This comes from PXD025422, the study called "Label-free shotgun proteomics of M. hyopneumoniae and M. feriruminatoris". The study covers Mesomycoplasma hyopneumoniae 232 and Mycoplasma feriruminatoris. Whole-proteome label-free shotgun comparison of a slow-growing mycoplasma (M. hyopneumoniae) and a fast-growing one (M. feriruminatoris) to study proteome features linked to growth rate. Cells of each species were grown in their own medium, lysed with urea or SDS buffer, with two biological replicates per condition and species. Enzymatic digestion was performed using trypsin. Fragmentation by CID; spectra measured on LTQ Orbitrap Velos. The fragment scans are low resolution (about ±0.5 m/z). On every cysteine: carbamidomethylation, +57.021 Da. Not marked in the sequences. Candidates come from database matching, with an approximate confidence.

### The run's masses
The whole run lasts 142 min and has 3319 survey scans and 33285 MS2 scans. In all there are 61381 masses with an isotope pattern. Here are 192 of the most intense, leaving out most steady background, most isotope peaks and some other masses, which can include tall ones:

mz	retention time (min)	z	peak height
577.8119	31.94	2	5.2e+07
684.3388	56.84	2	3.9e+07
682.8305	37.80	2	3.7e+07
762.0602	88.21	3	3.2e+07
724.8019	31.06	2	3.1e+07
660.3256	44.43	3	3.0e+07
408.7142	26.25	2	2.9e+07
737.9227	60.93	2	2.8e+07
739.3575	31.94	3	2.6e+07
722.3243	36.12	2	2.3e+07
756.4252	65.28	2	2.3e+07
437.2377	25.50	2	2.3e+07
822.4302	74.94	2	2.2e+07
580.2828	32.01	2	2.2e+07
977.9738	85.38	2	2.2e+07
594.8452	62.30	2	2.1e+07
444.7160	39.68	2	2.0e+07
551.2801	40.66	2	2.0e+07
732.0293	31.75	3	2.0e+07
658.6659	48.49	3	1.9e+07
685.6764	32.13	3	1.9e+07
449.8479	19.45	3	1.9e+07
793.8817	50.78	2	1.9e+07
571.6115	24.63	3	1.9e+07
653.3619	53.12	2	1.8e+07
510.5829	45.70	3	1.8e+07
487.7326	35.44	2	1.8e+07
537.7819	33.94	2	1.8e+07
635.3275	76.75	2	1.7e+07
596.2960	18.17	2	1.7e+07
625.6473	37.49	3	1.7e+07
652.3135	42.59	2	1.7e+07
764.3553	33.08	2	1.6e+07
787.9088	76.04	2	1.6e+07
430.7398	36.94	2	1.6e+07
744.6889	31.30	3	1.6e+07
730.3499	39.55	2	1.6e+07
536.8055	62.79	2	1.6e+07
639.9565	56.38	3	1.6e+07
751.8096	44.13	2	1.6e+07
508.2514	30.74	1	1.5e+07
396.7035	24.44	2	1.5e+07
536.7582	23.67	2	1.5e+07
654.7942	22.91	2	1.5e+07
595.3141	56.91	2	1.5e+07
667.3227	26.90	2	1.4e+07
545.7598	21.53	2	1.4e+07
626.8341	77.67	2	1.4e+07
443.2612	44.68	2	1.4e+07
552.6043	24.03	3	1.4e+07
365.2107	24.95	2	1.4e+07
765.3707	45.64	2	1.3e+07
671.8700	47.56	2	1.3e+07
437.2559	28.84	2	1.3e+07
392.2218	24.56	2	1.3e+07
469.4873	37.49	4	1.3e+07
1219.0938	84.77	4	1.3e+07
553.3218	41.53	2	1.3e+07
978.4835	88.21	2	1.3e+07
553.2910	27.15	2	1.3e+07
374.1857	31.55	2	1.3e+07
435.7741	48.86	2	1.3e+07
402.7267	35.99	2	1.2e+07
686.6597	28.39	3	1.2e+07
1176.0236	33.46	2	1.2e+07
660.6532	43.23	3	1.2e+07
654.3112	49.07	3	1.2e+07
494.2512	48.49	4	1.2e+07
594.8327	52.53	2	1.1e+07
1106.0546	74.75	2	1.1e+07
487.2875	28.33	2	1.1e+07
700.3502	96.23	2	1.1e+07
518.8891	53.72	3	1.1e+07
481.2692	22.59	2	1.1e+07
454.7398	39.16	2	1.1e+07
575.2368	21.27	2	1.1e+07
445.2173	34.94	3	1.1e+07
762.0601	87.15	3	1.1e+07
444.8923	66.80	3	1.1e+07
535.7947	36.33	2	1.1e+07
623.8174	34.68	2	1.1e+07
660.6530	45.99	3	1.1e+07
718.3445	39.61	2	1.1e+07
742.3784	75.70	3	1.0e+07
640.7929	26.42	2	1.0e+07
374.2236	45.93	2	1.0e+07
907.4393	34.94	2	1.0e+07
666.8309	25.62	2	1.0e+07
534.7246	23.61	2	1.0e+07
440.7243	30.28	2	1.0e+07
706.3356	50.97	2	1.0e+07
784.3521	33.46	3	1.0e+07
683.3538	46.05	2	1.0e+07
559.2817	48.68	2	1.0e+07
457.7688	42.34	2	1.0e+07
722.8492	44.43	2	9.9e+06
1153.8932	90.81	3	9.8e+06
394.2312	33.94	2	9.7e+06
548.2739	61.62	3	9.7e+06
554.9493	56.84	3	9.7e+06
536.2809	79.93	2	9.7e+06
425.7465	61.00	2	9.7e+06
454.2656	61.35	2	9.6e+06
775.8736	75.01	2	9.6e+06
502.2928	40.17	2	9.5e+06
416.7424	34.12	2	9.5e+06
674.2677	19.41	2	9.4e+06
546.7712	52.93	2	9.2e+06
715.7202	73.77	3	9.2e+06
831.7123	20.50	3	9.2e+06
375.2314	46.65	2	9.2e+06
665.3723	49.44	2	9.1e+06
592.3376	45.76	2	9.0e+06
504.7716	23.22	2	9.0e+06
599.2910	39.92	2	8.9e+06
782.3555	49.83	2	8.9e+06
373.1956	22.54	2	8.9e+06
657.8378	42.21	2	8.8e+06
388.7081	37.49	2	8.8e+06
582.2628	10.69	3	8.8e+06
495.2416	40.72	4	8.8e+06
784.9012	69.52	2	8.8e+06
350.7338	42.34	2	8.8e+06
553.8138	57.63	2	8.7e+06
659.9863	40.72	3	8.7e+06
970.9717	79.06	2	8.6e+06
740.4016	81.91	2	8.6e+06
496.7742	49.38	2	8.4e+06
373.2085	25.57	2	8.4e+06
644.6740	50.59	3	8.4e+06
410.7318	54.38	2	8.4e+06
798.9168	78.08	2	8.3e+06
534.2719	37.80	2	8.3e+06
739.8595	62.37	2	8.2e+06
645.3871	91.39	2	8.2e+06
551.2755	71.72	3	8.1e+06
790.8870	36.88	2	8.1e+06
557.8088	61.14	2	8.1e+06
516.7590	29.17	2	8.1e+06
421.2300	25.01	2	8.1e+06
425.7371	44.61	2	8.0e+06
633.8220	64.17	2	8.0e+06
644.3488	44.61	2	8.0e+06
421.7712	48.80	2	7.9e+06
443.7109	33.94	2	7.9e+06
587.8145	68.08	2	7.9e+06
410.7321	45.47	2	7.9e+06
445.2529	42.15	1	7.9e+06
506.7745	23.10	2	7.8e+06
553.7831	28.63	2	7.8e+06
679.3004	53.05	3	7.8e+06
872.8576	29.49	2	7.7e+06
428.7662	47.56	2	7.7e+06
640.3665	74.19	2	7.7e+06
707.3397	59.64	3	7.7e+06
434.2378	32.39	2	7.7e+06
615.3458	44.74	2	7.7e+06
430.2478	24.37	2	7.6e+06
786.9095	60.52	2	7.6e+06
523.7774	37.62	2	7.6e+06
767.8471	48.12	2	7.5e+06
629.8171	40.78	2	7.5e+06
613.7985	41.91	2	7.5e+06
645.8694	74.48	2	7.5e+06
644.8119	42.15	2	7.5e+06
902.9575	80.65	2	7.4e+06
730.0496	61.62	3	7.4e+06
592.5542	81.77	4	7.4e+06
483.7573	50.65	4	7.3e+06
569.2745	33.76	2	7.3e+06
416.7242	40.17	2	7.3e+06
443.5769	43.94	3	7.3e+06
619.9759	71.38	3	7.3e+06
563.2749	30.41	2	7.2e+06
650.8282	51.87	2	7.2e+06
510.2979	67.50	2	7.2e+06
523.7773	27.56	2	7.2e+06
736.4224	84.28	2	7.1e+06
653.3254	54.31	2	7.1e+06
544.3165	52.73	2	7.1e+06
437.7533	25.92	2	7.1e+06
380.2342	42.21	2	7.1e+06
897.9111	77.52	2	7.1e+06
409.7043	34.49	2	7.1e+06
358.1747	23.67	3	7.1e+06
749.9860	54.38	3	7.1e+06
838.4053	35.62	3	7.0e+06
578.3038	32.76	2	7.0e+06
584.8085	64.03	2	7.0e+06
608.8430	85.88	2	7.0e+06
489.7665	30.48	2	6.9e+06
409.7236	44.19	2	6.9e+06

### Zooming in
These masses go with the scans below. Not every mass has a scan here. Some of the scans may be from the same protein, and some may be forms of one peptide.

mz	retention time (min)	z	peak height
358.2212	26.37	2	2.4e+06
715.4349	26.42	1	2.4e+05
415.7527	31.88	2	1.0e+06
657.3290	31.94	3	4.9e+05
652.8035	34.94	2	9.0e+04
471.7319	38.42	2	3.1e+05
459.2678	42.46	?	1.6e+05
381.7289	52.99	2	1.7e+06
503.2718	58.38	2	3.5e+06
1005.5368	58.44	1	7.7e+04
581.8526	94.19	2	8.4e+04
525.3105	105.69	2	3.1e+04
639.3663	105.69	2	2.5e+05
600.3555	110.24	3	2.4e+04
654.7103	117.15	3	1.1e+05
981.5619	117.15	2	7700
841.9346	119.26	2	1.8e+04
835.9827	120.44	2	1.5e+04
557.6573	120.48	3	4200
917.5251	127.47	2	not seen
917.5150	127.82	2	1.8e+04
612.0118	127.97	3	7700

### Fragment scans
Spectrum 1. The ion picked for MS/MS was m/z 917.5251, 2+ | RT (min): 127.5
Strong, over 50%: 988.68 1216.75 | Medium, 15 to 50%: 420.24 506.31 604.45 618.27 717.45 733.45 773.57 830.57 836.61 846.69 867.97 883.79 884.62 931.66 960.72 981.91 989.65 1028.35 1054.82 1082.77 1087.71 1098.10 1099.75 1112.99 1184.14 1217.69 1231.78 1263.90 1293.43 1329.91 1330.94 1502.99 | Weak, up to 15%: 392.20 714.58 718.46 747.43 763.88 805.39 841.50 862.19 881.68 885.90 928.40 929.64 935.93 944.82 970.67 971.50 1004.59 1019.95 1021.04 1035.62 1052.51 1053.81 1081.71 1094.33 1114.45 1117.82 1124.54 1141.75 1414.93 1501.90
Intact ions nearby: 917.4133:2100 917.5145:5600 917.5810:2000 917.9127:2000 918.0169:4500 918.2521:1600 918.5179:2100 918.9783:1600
Call: YIDIIEVGTILLASEGK (strong, 90%)
Source protein: Hexulose-6-phosphate synthase (sgaH, Q600L4, Mesomycoplasma hyopneumoniae)
Peak assignments: 420.24: y4, 604.45: y6, 717.45: y7, 830.57: y8, 931.66: y9, 988.68: y10, 1087.71: y11, 1216.75: y12, 1329.91: y13, 392.20: b3, 618.27: b5, 747.43: b6, 1004.59: b9, 1117.82: b10, 1414.93: b13, 1501.90: b14, 970.67: y10-H2O, 1099.75: b10-H2O, 718.46: y7 isotope, 989.65: y10 isotope, 1217.69: y12 isotope, 1330.94: y13 isotope

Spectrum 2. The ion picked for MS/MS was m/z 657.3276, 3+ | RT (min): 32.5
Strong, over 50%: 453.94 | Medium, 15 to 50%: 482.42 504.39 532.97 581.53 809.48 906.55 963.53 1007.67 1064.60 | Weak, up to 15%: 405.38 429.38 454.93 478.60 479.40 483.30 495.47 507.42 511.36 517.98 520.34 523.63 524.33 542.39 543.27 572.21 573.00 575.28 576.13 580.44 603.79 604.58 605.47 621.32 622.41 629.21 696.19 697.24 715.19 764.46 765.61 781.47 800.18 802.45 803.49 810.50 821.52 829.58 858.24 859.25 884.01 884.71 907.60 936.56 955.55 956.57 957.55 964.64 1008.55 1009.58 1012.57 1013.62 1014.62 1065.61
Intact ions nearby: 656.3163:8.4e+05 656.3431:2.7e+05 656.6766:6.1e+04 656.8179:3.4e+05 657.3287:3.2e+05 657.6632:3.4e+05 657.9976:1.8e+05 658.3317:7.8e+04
Call: no peptide assigned

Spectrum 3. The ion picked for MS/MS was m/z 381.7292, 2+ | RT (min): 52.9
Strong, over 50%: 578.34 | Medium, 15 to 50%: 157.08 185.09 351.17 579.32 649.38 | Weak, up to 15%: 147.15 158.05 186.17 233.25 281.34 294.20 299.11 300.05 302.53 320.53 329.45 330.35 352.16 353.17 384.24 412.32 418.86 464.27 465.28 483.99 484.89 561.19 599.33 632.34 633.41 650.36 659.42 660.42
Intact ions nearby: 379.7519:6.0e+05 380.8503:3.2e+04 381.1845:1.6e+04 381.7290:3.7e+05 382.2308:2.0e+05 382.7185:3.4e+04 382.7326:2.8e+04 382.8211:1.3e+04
Call: LANLGFK (very strong, 99%)
Source protein: Hexulose-6-phosphate synthase (sgaH, Q600L4, Mesomycoplasma hyopneumoniae)
Peak assignments: 147.15: y1, 294.20: y2, 351.17: y3, 464.27: y4, 578.34: y5, 649.38: y6, 185.09: b2, 299.11: b3, 412.32: b4, 632.34: y6-NH3, 599.33: b6-NH3, 157.08: a2, 384.24: a4, 352.16: y3 isotope, 465.28: y4 isotope, 579.32: y5 isotope, 633.41: y6-NH3 isotope, 650.36: y6 isotope

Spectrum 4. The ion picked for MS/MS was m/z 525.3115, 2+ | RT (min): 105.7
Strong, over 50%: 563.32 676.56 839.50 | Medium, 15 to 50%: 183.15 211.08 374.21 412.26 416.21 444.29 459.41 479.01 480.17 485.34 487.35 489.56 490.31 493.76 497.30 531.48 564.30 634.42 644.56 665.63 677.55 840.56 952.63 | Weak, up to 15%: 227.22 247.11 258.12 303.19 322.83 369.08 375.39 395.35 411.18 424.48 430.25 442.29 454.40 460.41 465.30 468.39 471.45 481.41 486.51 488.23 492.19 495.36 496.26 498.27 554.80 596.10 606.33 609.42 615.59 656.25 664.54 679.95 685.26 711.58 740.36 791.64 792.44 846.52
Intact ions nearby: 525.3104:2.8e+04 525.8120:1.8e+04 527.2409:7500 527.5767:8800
Call: PIYIFIAGR (very strong, 99%)
Source protein: Hexulose-6-phosphate synthase (sgaH, Q600L4, Mesomycoplasma hyopneumoniae)
Peak assignments: 303.19: y3, 416.21: y4, 563.32: y5, 676.56: y6, 839.50: y7, 952.63: y8, 211.08: b2, 374.21: b3, 487.35: b4, 634.42: b5, 183.15: a2, 375.39: b3 isotope, 564.30: y5 isotope, 677.55: y6 isotope, 840.56: y7 isotope

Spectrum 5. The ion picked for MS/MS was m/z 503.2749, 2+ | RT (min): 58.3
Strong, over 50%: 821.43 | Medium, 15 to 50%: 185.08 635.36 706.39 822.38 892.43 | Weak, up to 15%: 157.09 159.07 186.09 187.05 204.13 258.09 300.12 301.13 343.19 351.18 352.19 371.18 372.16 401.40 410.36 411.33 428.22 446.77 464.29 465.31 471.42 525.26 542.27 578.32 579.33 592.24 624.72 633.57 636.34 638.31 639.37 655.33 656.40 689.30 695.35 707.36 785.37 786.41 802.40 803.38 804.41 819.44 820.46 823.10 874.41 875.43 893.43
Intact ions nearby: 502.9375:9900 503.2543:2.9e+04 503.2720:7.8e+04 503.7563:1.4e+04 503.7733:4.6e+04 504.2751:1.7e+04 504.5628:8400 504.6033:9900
Call: IADAGNIFGK (strong, 90%)
Source protein: Hexulose-6-phosphate synthase (sgaH, Q600L4, Mesomycoplasma hyopneumoniae)
Peak assignments: 204.13: y2, 351.18: y3, 464.29: y4, 578.32: y5, 635.36: y6, 706.39: y7, 821.43: y8, 892.43: y9, 446.77: y9^2, 185.08: b2, 300.12: b3, 371.18: b4, 428.22: b5, 542.27: b6, 655.33: b7, 802.40: b8, 187.05: y2-NH3, 638.31: b7-NH3, 785.37: b8-NH3, 157.09: a2, 343.19: a4, 352.19: y3 isotope, 372.16: b4 isotope, 465.31: y4 isotope, 579.33: y5 isotope, 636.34: y6 isotope, 639.37: b7-NH3 isotope, 656.40: b7 isotope, 707.36: y7 isotope, 786.41: b8-NH3 isotope, 822.38: y8 isotope, 893.43: y9 isotope

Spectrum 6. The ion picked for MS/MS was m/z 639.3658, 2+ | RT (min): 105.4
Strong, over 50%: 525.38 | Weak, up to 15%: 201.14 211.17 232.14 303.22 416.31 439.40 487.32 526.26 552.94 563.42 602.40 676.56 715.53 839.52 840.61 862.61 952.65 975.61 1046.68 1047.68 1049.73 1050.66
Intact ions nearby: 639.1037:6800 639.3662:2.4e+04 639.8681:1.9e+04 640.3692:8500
Compared with scan 4, this peptide measures about 228.11 Da heavier. The two peak together, so the shorter may have broken off the longer in the ion source. Shared peaks include that scan's y3, y4, y5, y6 and y7. Shifted by that mass: that scan's b3 to 602.40 (b5 here), b4 to 715.53 (b6 here), b5 to 862.61 (b7 here).
Call: DIPIYIFIAGR (very strong, 99%)
Source protein: Hexulose-6-phosphate synthase (sgaH, Q600L4, Mesomycoplasma hyopneumoniae)
Peak assignments: 303.22: y3, 416.31: y4, 563.42: y5, 676.56: y6, 839.52: y7, 1049.73: y9, 525.38: y9^2, 602.40: b5, 715.53: b6, 862.61: b7, 975.61: b8, 1046.68: b9, 211.17: b2-H2O, 840.61: y7 isotope, 1047.68: b9 isotope, 1050.66: y9 isotope

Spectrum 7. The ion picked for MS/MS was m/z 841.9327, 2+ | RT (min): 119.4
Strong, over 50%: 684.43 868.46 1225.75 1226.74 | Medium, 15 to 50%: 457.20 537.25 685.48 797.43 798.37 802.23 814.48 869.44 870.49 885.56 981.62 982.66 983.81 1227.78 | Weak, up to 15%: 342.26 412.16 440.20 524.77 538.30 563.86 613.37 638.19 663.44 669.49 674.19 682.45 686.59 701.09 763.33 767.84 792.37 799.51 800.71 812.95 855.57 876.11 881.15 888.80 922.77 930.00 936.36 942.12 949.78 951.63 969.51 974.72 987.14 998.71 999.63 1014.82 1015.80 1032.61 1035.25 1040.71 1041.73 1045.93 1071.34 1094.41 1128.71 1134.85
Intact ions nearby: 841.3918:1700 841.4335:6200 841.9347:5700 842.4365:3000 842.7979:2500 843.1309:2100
Call: no peptide assigned

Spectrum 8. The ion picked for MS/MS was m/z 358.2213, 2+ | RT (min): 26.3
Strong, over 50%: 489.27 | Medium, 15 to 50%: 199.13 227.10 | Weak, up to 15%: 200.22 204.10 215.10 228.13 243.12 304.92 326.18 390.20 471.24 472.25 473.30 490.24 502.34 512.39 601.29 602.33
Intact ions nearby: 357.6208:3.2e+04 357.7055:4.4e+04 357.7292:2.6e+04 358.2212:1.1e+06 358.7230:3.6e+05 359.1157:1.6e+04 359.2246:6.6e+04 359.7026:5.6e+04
Call: IIVADGK (very strong, 99%)
Source protein: Hexulose-6-phosphate synthase (sgaH, Q600L4, Mesomycoplasma hyopneumoniae)
Peak assignments: 204.10: y2, 390.20: y4, 489.27: y5, 602.33: y6, 227.10: b2, 326.18: b3, 512.39: b5, 471.24: y5-H2O, 472.25: y5-NH3, 199.13: a2, 473.30: y5-NH3 isotope, 490.24: y5 isotope

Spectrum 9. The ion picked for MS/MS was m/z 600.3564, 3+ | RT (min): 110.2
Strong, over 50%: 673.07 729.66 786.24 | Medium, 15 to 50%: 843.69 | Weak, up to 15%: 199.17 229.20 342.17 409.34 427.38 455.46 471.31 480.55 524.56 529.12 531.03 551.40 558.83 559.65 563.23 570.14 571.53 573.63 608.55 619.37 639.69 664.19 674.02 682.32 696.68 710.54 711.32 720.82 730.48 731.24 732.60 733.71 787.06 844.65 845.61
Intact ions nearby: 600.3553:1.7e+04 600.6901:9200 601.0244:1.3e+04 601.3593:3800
Call: IDIIEVGTILLASEGKK (very strong, 99%)
Source protein: Hexulose-6-phosphate synthase (sgaH, Q600L4, Mesomycoplasma hyopneumoniae)
Peak assignments: 619.37: y6, 558.83: y11^2, 608.55: y12^2, 673.07: y13^2, 729.66: y14^2, 786.24: y15^2, 524.56: y15^3, 843.69: y16^2, 229.20: b2, 342.17: b3, 455.46: b4, 664.19: y13-H2O^2

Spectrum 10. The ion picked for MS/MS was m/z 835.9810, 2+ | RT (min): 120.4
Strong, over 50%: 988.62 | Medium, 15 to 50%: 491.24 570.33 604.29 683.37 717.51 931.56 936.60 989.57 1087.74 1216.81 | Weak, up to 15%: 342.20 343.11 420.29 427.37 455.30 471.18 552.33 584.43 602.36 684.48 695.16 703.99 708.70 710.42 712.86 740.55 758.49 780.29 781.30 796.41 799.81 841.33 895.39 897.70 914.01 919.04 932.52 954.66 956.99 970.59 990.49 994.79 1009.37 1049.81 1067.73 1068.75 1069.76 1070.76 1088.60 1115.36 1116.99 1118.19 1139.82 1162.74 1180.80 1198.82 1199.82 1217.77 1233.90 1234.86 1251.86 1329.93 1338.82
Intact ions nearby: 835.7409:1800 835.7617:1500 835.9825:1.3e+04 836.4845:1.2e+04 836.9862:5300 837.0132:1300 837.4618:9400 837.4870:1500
Relative to scan 9, the neutral mass is about 128.10 Da lighter. Shared peaks include that scan's b3 and b4. Shifted by that mass: scan 9's y6 to 491.24 (y5 here).
Call: IDIIEVGTILLASEGK (very strong, 99%)
Source protein: Hexulose-6-phosphate synthase (sgaH, Q600L4, Mesomycoplasma hyopneumoniae)
Peak assignments: 420.29: y4, 491.24: y5, 604.29: y6, 717.51: y7, 931.56: y9, 988.62: y10, 1087.74: y11, 1216.81: y12, 1329.93: y13, 342.20: b3, 455.30: b4, 584.43: b5, 683.37: b6, 740.55: b7, 954.66: b9, 1067.73: b10, 1180.80: b11, 1251.86: b12, 1338.82: b13, 970.59: y10-H2O, 1069.76: y11-H2O, 1070.76: y11-NH3, 1198.82: y12-H2O, 936.60: b9-H2O, 1049.81: b10-H2O, 1162.74: b11-H2O, 1233.90: b12-H2O, 427.37: a4, 684.48: b6 isotope, 932.52: y9 isotope, 989.57: y10 isotope, 1068.75: b10 isotope, 1088.60: y11 isotope, 1217.77: y12 isotope, 1234.86: b12-H2O isotope

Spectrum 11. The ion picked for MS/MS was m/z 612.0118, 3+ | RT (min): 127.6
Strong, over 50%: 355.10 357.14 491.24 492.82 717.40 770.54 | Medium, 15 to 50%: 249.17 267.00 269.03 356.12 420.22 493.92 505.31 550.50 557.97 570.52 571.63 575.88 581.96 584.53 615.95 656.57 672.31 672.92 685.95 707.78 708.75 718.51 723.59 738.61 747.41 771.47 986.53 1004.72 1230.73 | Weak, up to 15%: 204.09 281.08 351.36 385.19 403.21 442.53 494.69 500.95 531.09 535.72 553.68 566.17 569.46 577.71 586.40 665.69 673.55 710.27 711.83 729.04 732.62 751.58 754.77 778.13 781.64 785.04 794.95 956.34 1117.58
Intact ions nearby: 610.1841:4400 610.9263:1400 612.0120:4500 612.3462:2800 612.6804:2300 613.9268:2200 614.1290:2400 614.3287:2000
Same neutral mass as scan 1, in a different charge state and at about the same time. The peaks in common include scan 1's b6, b10, y4 and y7.
Call: YIDIIEVGTILLASEGK (very strong, 99%)
Source protein: Hexulose-6-phosphate synthase (sgaH, Q600L4, Mesomycoplasma hyopneumoniae)
Peak assignments: 204.09: y2, 420.22: y4, 491.24: y5, 717.40: y7, 665.69: y13^2, 505.31: b4, 747.41: b6, 1117.58: b10, 1230.73: b11, 615.95: b11^2, 672.31: b12^2, 707.78: b13^2, 751.58: b14^2, 403.21: y4-NH3, 656.57: y13-H2O^2, 770.54: y15-H2O^2, 986.53: b9-H2O, 550.50: b10-H2O^2, 249.17: a2, 718.51: y7 isotope

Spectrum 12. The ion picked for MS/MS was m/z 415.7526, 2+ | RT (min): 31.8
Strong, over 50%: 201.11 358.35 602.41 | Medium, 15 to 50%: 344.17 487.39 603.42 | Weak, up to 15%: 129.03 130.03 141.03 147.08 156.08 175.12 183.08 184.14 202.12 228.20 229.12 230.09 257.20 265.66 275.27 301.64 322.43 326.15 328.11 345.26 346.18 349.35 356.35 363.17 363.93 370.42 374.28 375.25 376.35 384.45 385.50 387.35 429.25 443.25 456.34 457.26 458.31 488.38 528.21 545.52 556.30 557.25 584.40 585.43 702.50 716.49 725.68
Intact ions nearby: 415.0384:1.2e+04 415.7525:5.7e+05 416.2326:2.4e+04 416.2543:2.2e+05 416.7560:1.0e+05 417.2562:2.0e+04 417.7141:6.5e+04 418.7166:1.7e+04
Call: DIDIVKK (very strong, 99%)
Source protein: Hexulose-6-phosphate synthase (sgaH, Q600L4, Mesomycoplasma hyopneumoniae)
Peak assignments: 147.08: y1, 275.27: y2, 374.28: y3, 487.39: y4, 602.41: y5, 358.35: y6^2, 229.12: b2, 344.17: b3, 457.26: b4, 556.30: b5, 129.03: y1-H2O, 257.20: y2-H2O, 584.40: y5-H2O, 201.11: a2, 429.25: a4, 375.25: y3 isotope, 458.31: b4 isotope, 488.38: y4 isotope, 557.25: b5 isotope, 603.42: y5 isotope

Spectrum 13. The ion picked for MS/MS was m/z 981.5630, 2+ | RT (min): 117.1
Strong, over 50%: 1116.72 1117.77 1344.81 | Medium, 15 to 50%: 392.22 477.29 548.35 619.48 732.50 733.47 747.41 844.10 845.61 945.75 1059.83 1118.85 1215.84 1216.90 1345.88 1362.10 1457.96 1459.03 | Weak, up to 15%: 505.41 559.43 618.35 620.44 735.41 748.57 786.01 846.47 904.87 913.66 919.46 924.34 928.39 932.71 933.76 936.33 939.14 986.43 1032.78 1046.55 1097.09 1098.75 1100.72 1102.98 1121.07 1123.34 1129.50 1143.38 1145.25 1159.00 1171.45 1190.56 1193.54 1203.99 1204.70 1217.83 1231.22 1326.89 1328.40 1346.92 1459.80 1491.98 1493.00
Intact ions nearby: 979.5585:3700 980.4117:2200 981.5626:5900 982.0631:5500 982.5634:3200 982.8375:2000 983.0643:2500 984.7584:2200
Relative to scan 1, this peptide measures about 128.08 Da heavier. Shared peaks include scan 1's b3, b5 and b6. Moved by the same mass: that scan's y4 to 548.35 (y5 here), y6 to 732.50 (y7 here), y7 to 845.61 (y8 here), y9 to 1059.83 (y10 here), y10 to 1116.72 (y11 here).
Call: YIDIIEVGTILLASEGKK (very strong, 99%)
Source protein: Hexulose-6-phosphate synthase (sgaH, Q600L4, Mesomycoplasma hyopneumoniae)
Peak assignments: 548.35: y5, 619.48: y6, 732.50: y7, 845.61: y8, 1059.83: y10, 1116.72: y11, 1215.84: y12, 1344.81: y13, 1457.96: y14, 786.01: y15^2, 392.22: b3, 505.41: b4, 618.35: b5, 747.41: b6, 1098.75: y11-H2O, 477.29: a4, 748.57: b6 isotope, 1216.90: y12 isotope, 1345.88: y13 isotope, 1459.03: y14 isotope

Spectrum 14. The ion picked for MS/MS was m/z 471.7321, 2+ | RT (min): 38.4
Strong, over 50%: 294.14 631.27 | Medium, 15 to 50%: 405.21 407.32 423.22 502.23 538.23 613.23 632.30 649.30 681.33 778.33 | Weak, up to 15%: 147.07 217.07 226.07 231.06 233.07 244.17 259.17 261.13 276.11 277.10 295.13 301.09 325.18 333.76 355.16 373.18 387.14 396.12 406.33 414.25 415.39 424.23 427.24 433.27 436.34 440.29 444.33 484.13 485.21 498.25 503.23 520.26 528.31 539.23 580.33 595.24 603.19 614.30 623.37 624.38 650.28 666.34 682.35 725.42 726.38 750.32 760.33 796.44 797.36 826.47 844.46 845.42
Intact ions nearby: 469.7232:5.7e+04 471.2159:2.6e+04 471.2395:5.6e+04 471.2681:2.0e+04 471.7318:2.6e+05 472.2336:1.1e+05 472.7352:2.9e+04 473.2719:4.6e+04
Call: EFKDEFK (very strong, 99%)
Source protein: Hexulose-6-phosphate synthase (sgaH, Q600L4, Mesomycoplasma hyopneumoniae)
Peak assignments: 147.07: y1, 294.14: y2, 423.22: y3, 538.23: y4, 666.34: y5, 333.76: y5^2, 407.32: y6^2, 405.21: b3, 520.26: b4, 649.30: b5, 796.44: b6, 276.11: y2-H2O, 259.17: b2-H2O, 387.14: b3-H2O, 502.23: b4-H2O, 631.27: b5-H2O, 778.33: b6-H2O, 406.33: b3 isotope, 424.23: y3 isotope, 539.23: y4 isotope, 650.28: b5 isotope, 797.36: b6 isotope

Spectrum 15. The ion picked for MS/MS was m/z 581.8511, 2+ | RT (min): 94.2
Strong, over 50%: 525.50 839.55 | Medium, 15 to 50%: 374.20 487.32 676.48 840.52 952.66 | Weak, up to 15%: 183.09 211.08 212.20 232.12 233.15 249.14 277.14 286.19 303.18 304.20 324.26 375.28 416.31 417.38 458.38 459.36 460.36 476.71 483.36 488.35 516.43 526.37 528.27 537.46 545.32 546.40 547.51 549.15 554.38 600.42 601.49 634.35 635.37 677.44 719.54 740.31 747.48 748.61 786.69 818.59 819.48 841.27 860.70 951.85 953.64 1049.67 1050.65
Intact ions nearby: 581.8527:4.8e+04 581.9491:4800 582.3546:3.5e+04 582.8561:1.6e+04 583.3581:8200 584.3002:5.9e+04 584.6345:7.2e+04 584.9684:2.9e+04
Compared with scan 4, this peptide measures about 113.08 Da heavier. Recurring here: that scan's y3, y4, y6, y7 and y8. Shifted by that mass: scan 4's b2 to 324.26 (b3 here), b3 to 487.32 (b4 here), b4 to 600.42 (b5 here), b5 to 747.48 (b6 here).
Call: IPIYIFIAGR (very strong, 99%)
Source protein: Hexulose-6-phosphate synthase (sgaH, Q600L4, Mesomycoplasma hyopneumoniae)
Peak assignments: 232.12: y2, 303.18: y3, 416.31: y4, 676.48: y6, 839.55: y7, 952.66: y8, 1049.67: y9, 525.50: y9^2, 211.08: b2, 324.26: b3, 487.32: b4, 600.42: b5, 747.48: b6, 286.19: y3-NH3, 545.32: y5-H2O, 546.40: y5-NH3, 183.09: a2, 459.36: a4, 417.38: y4 isotope, 488.35: b4 isotope, 547.51: y5-NH3 isotope, 601.49: b5 isotope, 677.44: y6 isotope, 748.61: b6 isotope, 840.52: y7 isotope, 953.64: y8 isotope, 1050.65: y9 isotope

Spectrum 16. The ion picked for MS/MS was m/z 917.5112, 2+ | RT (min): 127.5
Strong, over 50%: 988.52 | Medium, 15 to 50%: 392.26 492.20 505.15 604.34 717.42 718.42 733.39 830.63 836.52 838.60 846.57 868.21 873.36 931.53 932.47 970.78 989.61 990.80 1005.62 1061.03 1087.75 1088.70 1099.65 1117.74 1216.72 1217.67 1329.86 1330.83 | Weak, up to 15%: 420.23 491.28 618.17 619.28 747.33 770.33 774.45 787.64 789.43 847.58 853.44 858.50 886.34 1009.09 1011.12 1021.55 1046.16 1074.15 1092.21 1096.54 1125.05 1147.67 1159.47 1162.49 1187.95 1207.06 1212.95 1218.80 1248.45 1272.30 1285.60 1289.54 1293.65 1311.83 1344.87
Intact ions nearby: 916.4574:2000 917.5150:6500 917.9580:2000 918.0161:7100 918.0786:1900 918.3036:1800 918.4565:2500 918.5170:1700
The same neutral mass as scan 11, in a different charge state and at about the same time. Recurring here: that scan's b4, b6, b10, y4, y5 and y7.
Call: YIDIIEVGTILLASEGK (very strong, 99%)
Source protein: Hexulose-6-phosphate synthase (sgaH, Q600L4, Mesomycoplasma hyopneumoniae)
Peak assignments: 420.23: y4, 491.28: y5, 604.34: y6, 717.42: y7, 830.63: y8, 931.53: y9, 988.52: y10, 1087.75: y11, 1216.72: y12, 1329.86: y13, 392.26: b3, 505.15: b4, 747.33: b6, 846.57: b7, 1117.74: b10, 1311.83: y13-H2O, 1099.65: b10-H2O, 718.42: y7 isotope, 847.58: b7 isotope, 932.47: y9 isotope, 989.61: y10 isotope, 1330.83: y13 isotope

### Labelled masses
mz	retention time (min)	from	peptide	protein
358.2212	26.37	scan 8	IIVADGK	sgaH
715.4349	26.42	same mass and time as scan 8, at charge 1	IIVADGK	sgaH
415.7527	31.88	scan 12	DIDIVKK	sgaH
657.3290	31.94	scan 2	not assigned	-
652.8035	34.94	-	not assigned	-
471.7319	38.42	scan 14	EFKDEFK	sgaH
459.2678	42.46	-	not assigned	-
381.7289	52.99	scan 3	LANLGFK	sgaH
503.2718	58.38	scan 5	IADAGNIFGK	sgaH
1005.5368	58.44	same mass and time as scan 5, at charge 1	IADAGNIFGK	sgaH
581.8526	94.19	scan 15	IPIYIFIAGR	sgaH
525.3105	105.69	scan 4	PIYIFIAGR	sgaH
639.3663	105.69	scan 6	DIPIYIFIAGR	sgaH
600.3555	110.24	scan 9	IDIIEVGTILLASEGKK	sgaH
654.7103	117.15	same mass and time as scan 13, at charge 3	YIDIIEVGTILLASEGKK	sgaH
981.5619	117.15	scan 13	YIDIIEVGTILLASEGKK	sgaH
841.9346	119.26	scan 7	not assigned	-
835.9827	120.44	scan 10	IDIIEVGTILLASEGK	sgaH
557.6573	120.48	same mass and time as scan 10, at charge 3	IDIIEVGTILLASEGK	sgaH
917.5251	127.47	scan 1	YIDIIEVGTILLASEGK	sgaH
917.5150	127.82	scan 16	YIDIIEVGTILLASEGK	sgaH
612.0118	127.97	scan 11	YIDIIEVGTILLASEGK	sgaH

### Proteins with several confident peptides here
- Scans 1, 3, 4, 5, 6, 8, 9, 10, 11, 12, 13, 14, 15 and 16: 12 peptides of Hexulose-6-phosphate synthase (sgaH, Q600L4, Mesomycoplasma hyopneumoniae). These scans cover residues 28-45, 58-74, 158-171, 188-198 and 212-218 of its 222 residues.